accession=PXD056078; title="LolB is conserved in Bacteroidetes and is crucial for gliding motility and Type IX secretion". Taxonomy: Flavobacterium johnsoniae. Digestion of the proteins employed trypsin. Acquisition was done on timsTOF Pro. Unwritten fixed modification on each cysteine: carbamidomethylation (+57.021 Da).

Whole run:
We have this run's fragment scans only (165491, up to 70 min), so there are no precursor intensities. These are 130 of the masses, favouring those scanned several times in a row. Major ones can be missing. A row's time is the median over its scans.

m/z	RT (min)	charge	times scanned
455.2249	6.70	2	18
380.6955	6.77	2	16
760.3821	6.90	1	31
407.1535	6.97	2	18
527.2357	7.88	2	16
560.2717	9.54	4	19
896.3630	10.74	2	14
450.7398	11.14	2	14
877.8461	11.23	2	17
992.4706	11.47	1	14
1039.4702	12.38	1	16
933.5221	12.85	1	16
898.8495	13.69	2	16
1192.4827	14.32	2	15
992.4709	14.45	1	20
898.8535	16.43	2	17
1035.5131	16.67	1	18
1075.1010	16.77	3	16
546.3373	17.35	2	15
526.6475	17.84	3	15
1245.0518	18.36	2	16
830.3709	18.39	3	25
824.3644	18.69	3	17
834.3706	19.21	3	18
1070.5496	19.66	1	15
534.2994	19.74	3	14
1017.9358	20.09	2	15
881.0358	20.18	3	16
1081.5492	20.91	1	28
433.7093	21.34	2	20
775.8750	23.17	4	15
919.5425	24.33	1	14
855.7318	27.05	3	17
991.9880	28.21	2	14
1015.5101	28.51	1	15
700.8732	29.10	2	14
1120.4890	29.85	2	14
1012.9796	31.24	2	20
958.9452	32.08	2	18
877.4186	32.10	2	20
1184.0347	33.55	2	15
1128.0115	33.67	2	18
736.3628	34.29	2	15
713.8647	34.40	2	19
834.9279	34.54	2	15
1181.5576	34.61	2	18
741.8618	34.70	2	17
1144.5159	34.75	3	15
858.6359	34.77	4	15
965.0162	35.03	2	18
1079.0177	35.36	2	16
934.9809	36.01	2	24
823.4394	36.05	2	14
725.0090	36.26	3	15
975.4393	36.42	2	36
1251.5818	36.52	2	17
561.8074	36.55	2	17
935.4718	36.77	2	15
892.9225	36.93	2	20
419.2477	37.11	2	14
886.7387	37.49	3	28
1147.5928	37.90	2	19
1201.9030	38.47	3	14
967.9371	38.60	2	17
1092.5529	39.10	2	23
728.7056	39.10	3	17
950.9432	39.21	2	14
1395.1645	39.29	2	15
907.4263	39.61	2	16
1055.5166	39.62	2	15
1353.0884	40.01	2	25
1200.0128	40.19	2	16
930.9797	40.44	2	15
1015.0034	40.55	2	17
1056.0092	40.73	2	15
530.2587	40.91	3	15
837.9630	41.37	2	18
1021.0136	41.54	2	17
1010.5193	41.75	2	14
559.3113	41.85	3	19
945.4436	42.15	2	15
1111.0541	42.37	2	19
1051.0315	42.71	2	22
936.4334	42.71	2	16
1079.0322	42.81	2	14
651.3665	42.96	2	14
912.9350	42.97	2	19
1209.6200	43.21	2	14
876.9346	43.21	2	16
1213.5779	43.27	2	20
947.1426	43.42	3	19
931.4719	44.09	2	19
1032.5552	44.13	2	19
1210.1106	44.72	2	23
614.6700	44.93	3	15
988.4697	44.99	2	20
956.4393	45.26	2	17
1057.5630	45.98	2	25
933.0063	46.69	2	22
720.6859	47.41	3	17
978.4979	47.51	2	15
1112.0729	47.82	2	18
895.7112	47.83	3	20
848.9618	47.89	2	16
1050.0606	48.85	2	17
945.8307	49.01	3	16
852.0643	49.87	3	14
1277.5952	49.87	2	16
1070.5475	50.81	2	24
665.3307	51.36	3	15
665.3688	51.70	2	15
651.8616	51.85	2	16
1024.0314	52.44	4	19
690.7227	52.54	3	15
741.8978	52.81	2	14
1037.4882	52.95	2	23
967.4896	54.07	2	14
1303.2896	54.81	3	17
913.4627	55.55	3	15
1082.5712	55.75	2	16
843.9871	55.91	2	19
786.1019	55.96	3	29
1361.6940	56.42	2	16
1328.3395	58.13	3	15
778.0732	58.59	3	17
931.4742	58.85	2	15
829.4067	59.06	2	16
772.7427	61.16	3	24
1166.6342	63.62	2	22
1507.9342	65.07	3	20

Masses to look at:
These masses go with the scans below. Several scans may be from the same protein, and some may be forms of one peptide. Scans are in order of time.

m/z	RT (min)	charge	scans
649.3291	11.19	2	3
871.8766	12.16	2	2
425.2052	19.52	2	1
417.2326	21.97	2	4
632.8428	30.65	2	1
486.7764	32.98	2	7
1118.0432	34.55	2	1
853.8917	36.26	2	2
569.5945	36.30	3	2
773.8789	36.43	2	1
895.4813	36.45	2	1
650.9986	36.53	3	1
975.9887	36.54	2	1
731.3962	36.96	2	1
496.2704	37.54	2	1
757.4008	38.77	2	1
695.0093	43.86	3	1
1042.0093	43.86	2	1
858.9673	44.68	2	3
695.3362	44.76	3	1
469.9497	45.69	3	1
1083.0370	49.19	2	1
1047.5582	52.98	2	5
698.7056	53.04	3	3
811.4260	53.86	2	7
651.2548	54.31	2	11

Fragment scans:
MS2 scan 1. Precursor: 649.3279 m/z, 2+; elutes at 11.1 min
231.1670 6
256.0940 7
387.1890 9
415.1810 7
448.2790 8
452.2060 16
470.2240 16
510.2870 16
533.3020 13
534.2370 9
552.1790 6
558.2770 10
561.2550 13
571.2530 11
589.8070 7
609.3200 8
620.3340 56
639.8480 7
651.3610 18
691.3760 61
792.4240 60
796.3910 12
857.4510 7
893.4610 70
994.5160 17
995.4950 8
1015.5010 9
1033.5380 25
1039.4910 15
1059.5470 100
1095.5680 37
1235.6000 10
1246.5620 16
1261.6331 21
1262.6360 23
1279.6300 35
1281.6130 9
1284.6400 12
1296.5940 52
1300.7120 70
Top hit: NGLNHAATISGDK
Confidence: uncertain, 60%
Could also be: none
Peak identities:
620.3340,y6
995.4950,y10-H2O

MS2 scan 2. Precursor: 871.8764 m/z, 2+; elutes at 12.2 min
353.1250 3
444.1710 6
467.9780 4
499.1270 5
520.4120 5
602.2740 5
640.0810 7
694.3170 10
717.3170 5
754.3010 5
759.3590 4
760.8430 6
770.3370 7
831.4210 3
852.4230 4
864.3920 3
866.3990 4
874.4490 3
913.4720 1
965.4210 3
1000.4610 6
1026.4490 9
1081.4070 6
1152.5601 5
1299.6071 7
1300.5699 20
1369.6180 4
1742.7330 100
Top hit: no reliable match

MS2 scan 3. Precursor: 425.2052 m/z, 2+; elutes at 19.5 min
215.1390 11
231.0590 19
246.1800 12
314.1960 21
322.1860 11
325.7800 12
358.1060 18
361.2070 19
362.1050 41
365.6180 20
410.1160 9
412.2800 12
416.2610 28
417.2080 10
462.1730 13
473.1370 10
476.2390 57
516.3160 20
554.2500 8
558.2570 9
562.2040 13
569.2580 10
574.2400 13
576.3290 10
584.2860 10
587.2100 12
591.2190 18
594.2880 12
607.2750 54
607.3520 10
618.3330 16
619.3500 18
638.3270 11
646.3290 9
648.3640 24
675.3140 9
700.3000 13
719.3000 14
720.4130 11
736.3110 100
Top hit: LEMDDVK
Confidence: secure, 98%
Could also be: none
Peak identities:
736.3110,y6
476.2390,y4
607.2750,y5
361.2070,y3
719.3000,y6-NH3
246.1800,y2
215.1390,a2

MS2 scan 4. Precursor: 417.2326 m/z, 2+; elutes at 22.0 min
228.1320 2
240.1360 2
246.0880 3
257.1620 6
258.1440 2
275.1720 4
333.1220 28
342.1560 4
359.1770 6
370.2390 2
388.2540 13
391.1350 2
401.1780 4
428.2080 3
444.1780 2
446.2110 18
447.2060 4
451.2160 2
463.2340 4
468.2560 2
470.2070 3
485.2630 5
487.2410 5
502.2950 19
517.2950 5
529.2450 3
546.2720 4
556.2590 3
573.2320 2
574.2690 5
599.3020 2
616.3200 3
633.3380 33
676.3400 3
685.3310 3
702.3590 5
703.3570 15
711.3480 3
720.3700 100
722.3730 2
Top hit: ISMNLQK
Confidence: secure, 99%
Could also be: none
Peak identities:
720.3700,y6
633.3380,y5
333.1220,internal SMN
502.2950,y4
446.2110,b4
703.3570,y6-NH3
388.2540,y3
257.1620,y2-H2O
359.1770,internal MNL
485.2630,y4-NH3
702.3590,y6-H2O
275.1720,y2
246.0880,internal MN
616.3200,y5-NH3
258.1440,y2-NH3
228.1320,internal NL

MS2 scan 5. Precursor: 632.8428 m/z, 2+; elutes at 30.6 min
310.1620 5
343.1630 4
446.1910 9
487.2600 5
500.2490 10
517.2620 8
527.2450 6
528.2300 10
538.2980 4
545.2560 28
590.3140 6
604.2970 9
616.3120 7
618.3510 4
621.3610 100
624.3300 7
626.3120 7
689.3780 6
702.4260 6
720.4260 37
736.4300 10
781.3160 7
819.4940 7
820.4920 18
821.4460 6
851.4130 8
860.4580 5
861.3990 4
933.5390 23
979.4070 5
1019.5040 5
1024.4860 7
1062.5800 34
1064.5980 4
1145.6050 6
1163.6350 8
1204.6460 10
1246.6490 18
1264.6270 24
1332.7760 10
Top hit: TTENVVPLTYK
Confidence: secure, 99%
Could also be: none
Peak identities:
621.3610,y5
720.4260,y6
1062.5800,y9
545.2560,b5
933.5390,y8
528.2300,b5-NH3
446.1910,b4
517.2620,a5
1163.6350,y10
624.3300,p-NH3++
819.4940,y7
626.3120,b6-H2O
702.4260,y6-H2O
1145.6050,y10-H2O
527.2450,b5-H2O
343.1630,internal ENV

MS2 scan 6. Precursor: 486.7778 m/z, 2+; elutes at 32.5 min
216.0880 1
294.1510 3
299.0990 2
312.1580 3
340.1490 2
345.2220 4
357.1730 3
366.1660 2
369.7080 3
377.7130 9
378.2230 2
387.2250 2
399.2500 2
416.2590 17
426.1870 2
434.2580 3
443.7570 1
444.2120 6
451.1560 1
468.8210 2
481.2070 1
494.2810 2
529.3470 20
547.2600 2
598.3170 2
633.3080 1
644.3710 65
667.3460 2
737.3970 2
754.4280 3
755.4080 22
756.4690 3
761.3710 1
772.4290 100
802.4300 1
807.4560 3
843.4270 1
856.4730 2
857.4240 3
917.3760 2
Top hit: SIQDLAGLR
Confidence: secure, 99%
Could also be: none
Peak identities:
772.4290,y7
644.3710,y6
755.4080,y7-NH3
529.3470,y5
416.2590,y4
377.7130,y7-H2O++
444.2120,b4
345.2220,y3
434.2580,y8-H2O++
312.1580,b3-NH3
754.4280,y7-H2O
357.1730,internal IQD
667.3460,b7-H2O

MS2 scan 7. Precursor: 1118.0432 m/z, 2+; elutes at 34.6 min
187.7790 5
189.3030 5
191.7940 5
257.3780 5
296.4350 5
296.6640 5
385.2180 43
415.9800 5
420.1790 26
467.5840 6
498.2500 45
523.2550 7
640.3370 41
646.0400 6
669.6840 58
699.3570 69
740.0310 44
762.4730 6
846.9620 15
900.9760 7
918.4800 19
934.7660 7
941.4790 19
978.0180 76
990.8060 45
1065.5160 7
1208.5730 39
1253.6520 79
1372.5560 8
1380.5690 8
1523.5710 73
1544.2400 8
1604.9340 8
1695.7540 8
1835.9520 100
Top hit: unassigned

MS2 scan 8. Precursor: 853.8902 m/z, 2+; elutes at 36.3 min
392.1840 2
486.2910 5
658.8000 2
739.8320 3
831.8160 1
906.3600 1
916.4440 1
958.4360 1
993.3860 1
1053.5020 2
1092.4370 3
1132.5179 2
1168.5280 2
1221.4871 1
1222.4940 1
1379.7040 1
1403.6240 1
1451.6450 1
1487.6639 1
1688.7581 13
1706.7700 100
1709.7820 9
Top hit: EVYFDHDWEPIEK
Confidence: probable, 90%
Could also be: none
Peak identities:
1706.7700,p
486.2910,y4
1092.4370,b8
739.8320,y11++
1168.5280,y9
392.1840,b3
1053.5020,y8
906.3600,b7
916.4440,y7
1222.4940,b9 iso1
1221.4871,b9

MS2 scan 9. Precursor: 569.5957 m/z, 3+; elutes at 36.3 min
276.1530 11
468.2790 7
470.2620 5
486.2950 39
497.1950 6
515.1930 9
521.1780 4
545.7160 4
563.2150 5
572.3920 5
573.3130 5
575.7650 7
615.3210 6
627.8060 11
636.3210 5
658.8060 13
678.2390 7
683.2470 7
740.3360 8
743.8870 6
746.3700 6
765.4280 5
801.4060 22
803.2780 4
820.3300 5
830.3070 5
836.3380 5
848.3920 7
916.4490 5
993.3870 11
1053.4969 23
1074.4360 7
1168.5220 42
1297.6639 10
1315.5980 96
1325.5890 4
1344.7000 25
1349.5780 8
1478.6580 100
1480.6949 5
The same neutral mass as scan 8, at another charge and at about the same time. Recurring here: that scan's y4, y7, y8 and y9.
Top hit: EVYFDHDWEPIEK
Confidence: secure, 99%
Could also be: none
Peak identities:
1478.6580,y11
1315.5980,y10
1168.5220,y9
486.2950,y4
1053.4969,y8
801.4060,y6
276.1530,y2
468.2790,y4-H2O
575.7650,y9-H2O++
1074.4360,b8-H2O
916.4490,y7

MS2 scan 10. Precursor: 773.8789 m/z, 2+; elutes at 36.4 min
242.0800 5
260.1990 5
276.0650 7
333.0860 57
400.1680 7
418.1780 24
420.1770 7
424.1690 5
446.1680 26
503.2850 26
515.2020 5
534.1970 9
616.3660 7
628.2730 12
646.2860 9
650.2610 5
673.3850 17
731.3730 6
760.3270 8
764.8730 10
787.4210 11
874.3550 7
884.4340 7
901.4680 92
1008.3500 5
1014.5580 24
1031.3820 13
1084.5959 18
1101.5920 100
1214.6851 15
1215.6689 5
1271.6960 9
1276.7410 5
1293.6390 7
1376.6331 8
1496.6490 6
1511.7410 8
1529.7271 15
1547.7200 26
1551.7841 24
Top hit: DCGISINNGIDQLK
Confidence: secure, 99%
Could also be: none
Peak identities:
1101.5920,y10
901.4680,y8
333.0860,b3
446.1680,b4
503.2850,y4
1014.5580,y9
418.1780,a4
673.3850,y6
1214.6851,y11
628.2730,b6-H2O
787.4210,y7
764.8730,p-H2O++
1271.6960,y12
646.2860,b6
760.3270,b7
276.0650,b2
874.3550,b8
616.3660,y5
884.4340,y8-NH3
515.2020,b5-H2O
260.1990,y2

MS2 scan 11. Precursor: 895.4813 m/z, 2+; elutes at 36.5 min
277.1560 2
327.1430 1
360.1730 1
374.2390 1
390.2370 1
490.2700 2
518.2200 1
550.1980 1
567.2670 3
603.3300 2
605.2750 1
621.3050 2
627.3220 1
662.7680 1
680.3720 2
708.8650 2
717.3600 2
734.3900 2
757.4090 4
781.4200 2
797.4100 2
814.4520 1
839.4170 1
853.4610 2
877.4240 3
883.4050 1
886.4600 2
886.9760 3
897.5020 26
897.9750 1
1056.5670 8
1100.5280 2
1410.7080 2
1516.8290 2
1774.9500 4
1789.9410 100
Top hit: YILMNVPNDKIDAVGK
Confidence: probable, 90%
Could also be: none
Peak identities:
1789.9410,p
1056.5670,y10
757.4090,y14++
886.9760,p-NH3++
886.4600,p-H2O++
277.1560,b2
717.3600,b6-NH3
708.8650,b12++
734.3900,b6
374.2390,y4
390.2370,b3

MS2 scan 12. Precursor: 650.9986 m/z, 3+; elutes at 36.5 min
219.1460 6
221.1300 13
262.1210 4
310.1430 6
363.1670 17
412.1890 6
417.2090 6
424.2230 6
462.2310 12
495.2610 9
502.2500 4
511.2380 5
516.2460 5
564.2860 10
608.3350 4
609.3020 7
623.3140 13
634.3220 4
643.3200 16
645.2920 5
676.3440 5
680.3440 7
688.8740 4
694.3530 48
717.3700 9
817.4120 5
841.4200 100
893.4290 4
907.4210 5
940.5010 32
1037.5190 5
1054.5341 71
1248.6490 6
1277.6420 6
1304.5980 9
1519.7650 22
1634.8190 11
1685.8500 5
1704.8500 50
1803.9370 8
Top hit: FVANSGVAEVKLEMDDVK
Confidence: probable, 90%
Could also be: none
Peak identities:
1704.8500,y16
1519.7650,y14
1803.9370,y17
219.1460,a2
817.4120,y15++
608.3350,b12++
Probable co-eluting peptide: TFNVFAQANYK, charge 2, m/z 651.83; its peaks: b3 363.1670, y3 424.2230, b5 609.3020, y5 623.3140, b6 680.3440, y6 694.3530, y7 841.4200, y9 1054.5341

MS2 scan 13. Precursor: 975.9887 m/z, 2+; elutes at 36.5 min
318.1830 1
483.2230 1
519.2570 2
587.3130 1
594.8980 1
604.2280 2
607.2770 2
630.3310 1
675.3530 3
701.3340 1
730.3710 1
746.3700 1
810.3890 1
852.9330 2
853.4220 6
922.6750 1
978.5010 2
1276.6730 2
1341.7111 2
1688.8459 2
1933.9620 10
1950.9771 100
Top hit: FVANSGVAEVKLEMDDVK
Confidence: probable, 90%
Could also be: none
Peak identities:
853.4220,b16++
675.3530,b7
607.2770,y5
1276.6730,y11
852.9330,y16++
519.2570,b5
746.3700,b8
318.1830,b3

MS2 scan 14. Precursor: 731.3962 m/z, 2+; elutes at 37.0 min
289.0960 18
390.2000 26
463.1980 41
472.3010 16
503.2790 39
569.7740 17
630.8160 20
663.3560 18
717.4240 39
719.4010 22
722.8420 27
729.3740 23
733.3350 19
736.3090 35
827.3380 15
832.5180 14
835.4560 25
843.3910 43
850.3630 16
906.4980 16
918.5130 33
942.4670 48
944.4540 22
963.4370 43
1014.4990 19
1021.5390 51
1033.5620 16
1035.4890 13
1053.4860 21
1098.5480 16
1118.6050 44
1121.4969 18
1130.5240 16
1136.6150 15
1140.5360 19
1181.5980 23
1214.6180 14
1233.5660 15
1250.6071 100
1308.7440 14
Top hit: TLESNSLTILENK
Confidence: probable, 90%
Could also be: none
Peak identities:
942.4670,b9-NH3
1118.6050,y10
503.2790,y4
717.4240,y6
390.2000,y3

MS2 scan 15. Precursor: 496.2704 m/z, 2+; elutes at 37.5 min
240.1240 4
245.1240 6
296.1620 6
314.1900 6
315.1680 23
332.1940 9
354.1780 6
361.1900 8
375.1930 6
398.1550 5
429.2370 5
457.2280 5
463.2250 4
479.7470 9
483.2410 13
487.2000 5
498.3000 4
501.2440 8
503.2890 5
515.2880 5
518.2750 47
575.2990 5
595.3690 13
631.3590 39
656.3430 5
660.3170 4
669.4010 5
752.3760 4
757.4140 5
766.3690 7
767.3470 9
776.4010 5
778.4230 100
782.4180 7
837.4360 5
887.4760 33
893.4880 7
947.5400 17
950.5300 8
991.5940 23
Top hit: NVFLWQGK
Confidence: secure, 99%
Could also be: none
Peak identities:
778.4230,y6
518.2750,y4
631.3590,y5
315.1680,y3-NH3
332.1940,y3
361.1900,b3
501.2440,y4-NH3
575.2990,internal FLWQ

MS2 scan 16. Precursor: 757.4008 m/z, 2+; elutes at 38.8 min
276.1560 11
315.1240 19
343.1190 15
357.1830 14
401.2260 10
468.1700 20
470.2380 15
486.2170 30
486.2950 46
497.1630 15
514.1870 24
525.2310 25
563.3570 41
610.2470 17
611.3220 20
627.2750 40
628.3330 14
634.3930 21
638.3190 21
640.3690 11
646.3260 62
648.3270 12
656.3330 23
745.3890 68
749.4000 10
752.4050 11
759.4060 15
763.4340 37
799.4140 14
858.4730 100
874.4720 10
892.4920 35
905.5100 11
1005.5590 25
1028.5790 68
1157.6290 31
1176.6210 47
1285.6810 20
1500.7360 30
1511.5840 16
Top hit: EVGAEGILVCPIEK
Confidence: secure, 99%
Could also be: none
Peak identities:
858.4730,y7
1028.5790,y9
745.3890,y6
646.3260,y5
486.2950,y4
1157.6290,y10
486.2170,b5
525.2310,b6-H2O
656.3330,b7
638.3190,b7-H2O
1285.6810,y12
628.3330,a7
357.1830,b4
276.1560,y2

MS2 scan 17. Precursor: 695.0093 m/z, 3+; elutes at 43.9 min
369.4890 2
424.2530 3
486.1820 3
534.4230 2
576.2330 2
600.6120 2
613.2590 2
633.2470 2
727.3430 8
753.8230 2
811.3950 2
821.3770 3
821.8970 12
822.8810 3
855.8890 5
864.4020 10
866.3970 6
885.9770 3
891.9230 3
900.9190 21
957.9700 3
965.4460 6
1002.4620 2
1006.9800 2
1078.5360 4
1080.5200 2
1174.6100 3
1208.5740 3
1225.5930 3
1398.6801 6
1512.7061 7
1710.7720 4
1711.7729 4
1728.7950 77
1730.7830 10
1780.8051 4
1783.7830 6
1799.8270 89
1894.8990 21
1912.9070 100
Top hit: AVIASEDATFLTHNGFDFK
Confidence: secure, 99%
Could also be: none
Peak identities:
1912.9070,y17
1799.8270,y16
1728.7950,y15
1894.8990,y17-H2O
864.4020,y7
727.3430,y6
1512.7061,y13
965.4460,y8
855.8890,y15-H2O++
1711.7729,y15-NH3
1078.5360,y9
1710.7720,y15-H2O
1225.5930,y10
1208.5740,y10-NH3
424.2530,b5-H2O
821.3770,y14++
600.6120,y16+++

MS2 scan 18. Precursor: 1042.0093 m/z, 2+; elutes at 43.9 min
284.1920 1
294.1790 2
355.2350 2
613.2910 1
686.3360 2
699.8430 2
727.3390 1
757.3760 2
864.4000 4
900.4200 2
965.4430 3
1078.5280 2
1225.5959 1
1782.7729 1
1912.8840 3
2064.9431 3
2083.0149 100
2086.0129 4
Same neutral mass as scan 17, at another charge and at about the same time. The peaks in common include scan 17's y6, y7, y8, y9, y10 and y17.
Top hit: AVIASEDATFLTHNGFDFK
Confidence: secure, 99%
Could also be: none
Peak identities:
2083.0149,p
864.4000,y7
1912.8840,y17
965.4430,y8
686.3360,b7
757.3760,b8
294.1790,y2
1078.5280,y9
900.4200,y16++
355.2350,b4
284.1920,b3
727.3390,y6
1782.7729,y16-NH3
613.2910,y5
1225.5959,y10

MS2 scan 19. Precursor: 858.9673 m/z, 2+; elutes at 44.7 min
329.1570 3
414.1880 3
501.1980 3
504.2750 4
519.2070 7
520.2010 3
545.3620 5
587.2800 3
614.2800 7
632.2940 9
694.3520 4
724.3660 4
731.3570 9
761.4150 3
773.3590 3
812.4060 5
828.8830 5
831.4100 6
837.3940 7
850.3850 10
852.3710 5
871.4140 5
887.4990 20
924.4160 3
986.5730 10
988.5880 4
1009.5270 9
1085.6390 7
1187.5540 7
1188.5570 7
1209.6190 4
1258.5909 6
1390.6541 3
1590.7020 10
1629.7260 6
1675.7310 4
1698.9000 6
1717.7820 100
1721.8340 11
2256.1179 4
Top hit: SGTTGDIVVPNMAITIK
Confidence: probable, 90%
Could also be: none
Peak identities:
887.4990,y8
986.5730,y9
731.3570,b8
632.2940,b7
614.2800,b7-H2O
1085.6390,y10
519.2070,b6
812.4060,b9-H2O
545.3620,y5
501.1980,b6-H2O

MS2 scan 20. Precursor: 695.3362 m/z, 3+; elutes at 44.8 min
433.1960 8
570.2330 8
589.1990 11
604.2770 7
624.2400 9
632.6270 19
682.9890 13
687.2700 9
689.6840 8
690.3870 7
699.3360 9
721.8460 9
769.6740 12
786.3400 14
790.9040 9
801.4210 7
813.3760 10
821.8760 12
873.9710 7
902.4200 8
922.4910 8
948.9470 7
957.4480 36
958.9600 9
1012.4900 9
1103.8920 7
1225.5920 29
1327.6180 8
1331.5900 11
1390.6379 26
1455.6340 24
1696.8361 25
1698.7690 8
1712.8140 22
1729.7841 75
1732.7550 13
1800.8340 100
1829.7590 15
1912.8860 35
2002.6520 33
Top hit: AVIASEDATFLTHN[Deamidated]GFDFK
Confidence: uncertain, 40%
Could also be: none
Peak identities:
1800.8340,y16
1729.7841,y15
957.4480,y17++
821.8760,y14++
433.1960,y7++
1327.6180,y11
948.9470,y17-NH3++

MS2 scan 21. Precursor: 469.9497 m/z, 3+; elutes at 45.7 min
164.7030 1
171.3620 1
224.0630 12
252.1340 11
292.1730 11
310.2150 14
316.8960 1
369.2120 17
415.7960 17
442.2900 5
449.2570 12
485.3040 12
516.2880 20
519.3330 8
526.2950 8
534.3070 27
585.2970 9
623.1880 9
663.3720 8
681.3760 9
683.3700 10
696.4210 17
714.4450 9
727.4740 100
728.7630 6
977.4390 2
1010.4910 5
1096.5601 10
Top hit: HSPVLFPIVGTLK
Confidence: uncertain, 60%
Could also be: none
Peak identities:
727.4740,y7
534.3070,b5
516.2880,b5-H2O
310.2150,internal PVL
485.3040,y9-H2O++
681.3760,b6
663.3720,b6-H2O

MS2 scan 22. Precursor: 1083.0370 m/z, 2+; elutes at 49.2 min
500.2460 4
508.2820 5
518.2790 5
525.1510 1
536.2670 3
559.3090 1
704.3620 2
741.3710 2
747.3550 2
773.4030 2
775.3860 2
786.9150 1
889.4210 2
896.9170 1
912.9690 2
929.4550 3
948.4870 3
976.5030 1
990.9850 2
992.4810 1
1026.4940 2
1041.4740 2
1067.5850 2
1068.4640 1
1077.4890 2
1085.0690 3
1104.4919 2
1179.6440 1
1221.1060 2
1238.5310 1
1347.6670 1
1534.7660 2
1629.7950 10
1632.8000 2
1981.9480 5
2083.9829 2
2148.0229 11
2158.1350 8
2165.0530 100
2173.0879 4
Top hit: IATSYPNTVNEYFNSFGLK
Confidence: favoured, 70%
Could also be: none
Peak identities:
2165.0530,p
1629.7950,y14
929.4550,b9-H2O
536.2670,b5
1026.4940,y18++
747.3550,b7
990.9850,y17++
896.9170,y15++

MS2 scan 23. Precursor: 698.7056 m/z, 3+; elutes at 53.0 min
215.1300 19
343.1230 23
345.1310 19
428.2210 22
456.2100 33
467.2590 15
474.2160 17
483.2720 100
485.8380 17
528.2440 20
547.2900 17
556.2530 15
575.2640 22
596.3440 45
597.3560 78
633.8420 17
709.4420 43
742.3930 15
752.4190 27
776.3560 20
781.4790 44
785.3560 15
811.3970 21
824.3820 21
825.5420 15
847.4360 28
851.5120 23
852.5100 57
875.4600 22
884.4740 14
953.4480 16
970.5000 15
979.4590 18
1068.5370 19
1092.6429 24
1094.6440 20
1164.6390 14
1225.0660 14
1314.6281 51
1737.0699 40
Top hit: DASSLTPMQAAGIAAILPNPR
Confidence: probable, 90%
Could also be: none
Peak identities:
483.2720,y4
1314.6281,b14
596.3440,y5
709.4420,y6
456.2100,b5-H2O
1092.6429,y11
851.5120,y8
343.1230,b4-H2O
575.2640,b6
474.2160,b5
785.3560,b8-H2O
556.2530,internal PMQAAG

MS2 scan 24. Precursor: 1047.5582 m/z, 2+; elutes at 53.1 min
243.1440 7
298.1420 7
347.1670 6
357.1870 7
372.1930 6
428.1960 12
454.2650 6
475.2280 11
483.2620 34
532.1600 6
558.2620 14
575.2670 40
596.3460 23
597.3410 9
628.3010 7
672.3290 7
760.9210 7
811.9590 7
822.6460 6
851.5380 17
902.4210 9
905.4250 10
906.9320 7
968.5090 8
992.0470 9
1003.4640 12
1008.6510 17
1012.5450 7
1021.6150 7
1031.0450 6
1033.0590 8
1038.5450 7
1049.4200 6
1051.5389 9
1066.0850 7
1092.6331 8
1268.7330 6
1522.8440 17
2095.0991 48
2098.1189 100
The same neutral mass as scan 23, at another charge and at about the same time. The peaks in common include scan 23's b6, y4, y5 and y11.
Top hit: DASSLTPMQAAGIAAILPNPR
Confidence: probable, 90%
Could also be: none
Peak identities:
575.2670,b6
483.2620,y4
596.3460,y5
428.1960,internal PMQA
1092.6331,y11
1038.5450,p-H2O++
1021.6150,y10
672.3290,b7

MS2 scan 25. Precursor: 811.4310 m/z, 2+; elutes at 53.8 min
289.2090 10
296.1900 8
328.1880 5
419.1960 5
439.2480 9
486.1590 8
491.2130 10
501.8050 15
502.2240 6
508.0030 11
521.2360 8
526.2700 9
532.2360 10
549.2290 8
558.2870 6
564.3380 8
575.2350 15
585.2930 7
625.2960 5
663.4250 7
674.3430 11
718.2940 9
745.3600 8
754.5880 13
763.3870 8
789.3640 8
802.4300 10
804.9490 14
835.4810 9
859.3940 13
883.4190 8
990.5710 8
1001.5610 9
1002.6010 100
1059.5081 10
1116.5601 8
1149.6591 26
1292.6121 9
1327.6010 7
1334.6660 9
Top hit: AEASNFPLEVLYLR
Confidence: probable, 90%
Could also be: none
Peak identities:
1002.6010,y8
1149.6591,y9
501.8050,y8++
802.4300,p-H2O++
1334.6660,b12
663.4250,y5

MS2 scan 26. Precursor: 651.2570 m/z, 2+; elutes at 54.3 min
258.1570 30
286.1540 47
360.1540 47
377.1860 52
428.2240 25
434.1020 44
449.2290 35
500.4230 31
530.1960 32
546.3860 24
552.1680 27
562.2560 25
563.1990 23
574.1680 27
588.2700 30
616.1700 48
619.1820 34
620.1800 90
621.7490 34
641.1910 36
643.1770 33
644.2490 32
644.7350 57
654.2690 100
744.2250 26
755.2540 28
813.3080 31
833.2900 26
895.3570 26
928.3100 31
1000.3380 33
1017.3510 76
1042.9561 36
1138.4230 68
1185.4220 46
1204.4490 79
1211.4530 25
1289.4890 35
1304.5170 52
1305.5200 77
Top hit: no peptide assigned

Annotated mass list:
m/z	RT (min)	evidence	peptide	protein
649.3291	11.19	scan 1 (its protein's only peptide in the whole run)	NGLNHAATISGDK (uncertain)	Aldose 1-epimerase (A5FIB7), if the peptide is right (rests on one peptide)
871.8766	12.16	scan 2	unknown	-
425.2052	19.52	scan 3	LEMDDVK	Biotin carboxyl carrier protein of acetyl-CoA carboxylase (A0A1M5TIH6)
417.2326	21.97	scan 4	ISMNLQK	mtgA
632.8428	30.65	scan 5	TTENVVPLTYK	Aldose 1-epimerase (A5FEB3)
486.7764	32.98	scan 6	SIQDLAGLR	hisG
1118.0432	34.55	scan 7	unknown	-
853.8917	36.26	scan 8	EVYFDHDWEPIEK	mtgA
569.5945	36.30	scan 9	EVYFDHDWEPIEK	mtgA
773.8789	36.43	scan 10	DCGISINNGIDQLK	hisG
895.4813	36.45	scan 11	YILMNVPNDKIDAVGK	hisG
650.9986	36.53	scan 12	FVANSGVAEVKLEMDDVK	Biotin carboxyl carrier protein of acetyl-CoA carboxylase (A0A1M5TIH6)
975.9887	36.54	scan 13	FVANSGVAEVKLEMDDVK	Biotin carboxyl carrier protein of acetyl-CoA carboxylase (A0A1M5TIH6)
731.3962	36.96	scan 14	TLESNSLTILENK	Aldose 1-epimerase (A5FEB3)
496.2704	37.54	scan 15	NVFLWQGK	mtgA
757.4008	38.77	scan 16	EVGAEGILVCPIEK	hisG
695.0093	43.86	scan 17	AVIASEDATFLTHNGFDFK	mtgA
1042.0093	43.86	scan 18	AVIASEDATFLTHNGFDFK	mtgA
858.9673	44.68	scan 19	SGTTGDIVVPNMAITIK	Cell wall anchor protein (A5FEQ4)
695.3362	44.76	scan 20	AVIASEDATFLTHN[Deamidated]GFDFK (only a guess)	mtgA, if the peptide is right
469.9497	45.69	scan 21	HSPVLFPIVGTLK (uncertain)	Aldose 1-epimerase (A5FEB3), if the peptide is right
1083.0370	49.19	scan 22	IATSYPNTVNEYFNSFGLK (uncertain)	hisG, if the peptide is right
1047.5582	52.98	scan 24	DASSLTPMQAAGIAAILPNPR	mtgA
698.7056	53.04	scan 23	DASSLTPMQAAGIAAILPNPR	mtgA
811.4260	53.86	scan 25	AEASNFPLEVLYLR	hisG
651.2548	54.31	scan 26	unknown	-

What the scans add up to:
- Scans 3, 12 and 13: 2 peptides of Biotin carboxyl carrier protein of acetyl-CoA carboxylase (SAMN05444388_111144, A0A1M5TIH6). These scans cover residues 12-29 of its 162 residues.
- Scans 4, 8, 9, 15, 17, 18, 23 and 24: 5 peptides of Biosynthetic peptidoglycan transglycosylase (mtgA, A0A1M5TH98). These scans cover residues 80-118, 146-153 and 205-225 of its 261 residues. Scan 20 may belong here too.
- Scans 5 and 14: 2 peptides of Aldose 1-epimerase (Fjoh_3438, A5FEB3). These scans cover residues 183-193 and 204-216 of its 284 residues. Scan 21 may belong here too.
- Scans 6, 10, 11, 16 and 25: 5 peptides of ATP phosphoribosyltransferase (hisG, A0A1M5SSD8). These scans cover residues 24-51, 106-114, 215-230 and 269-282 of its 285 residues. Scan 22 may belong here too.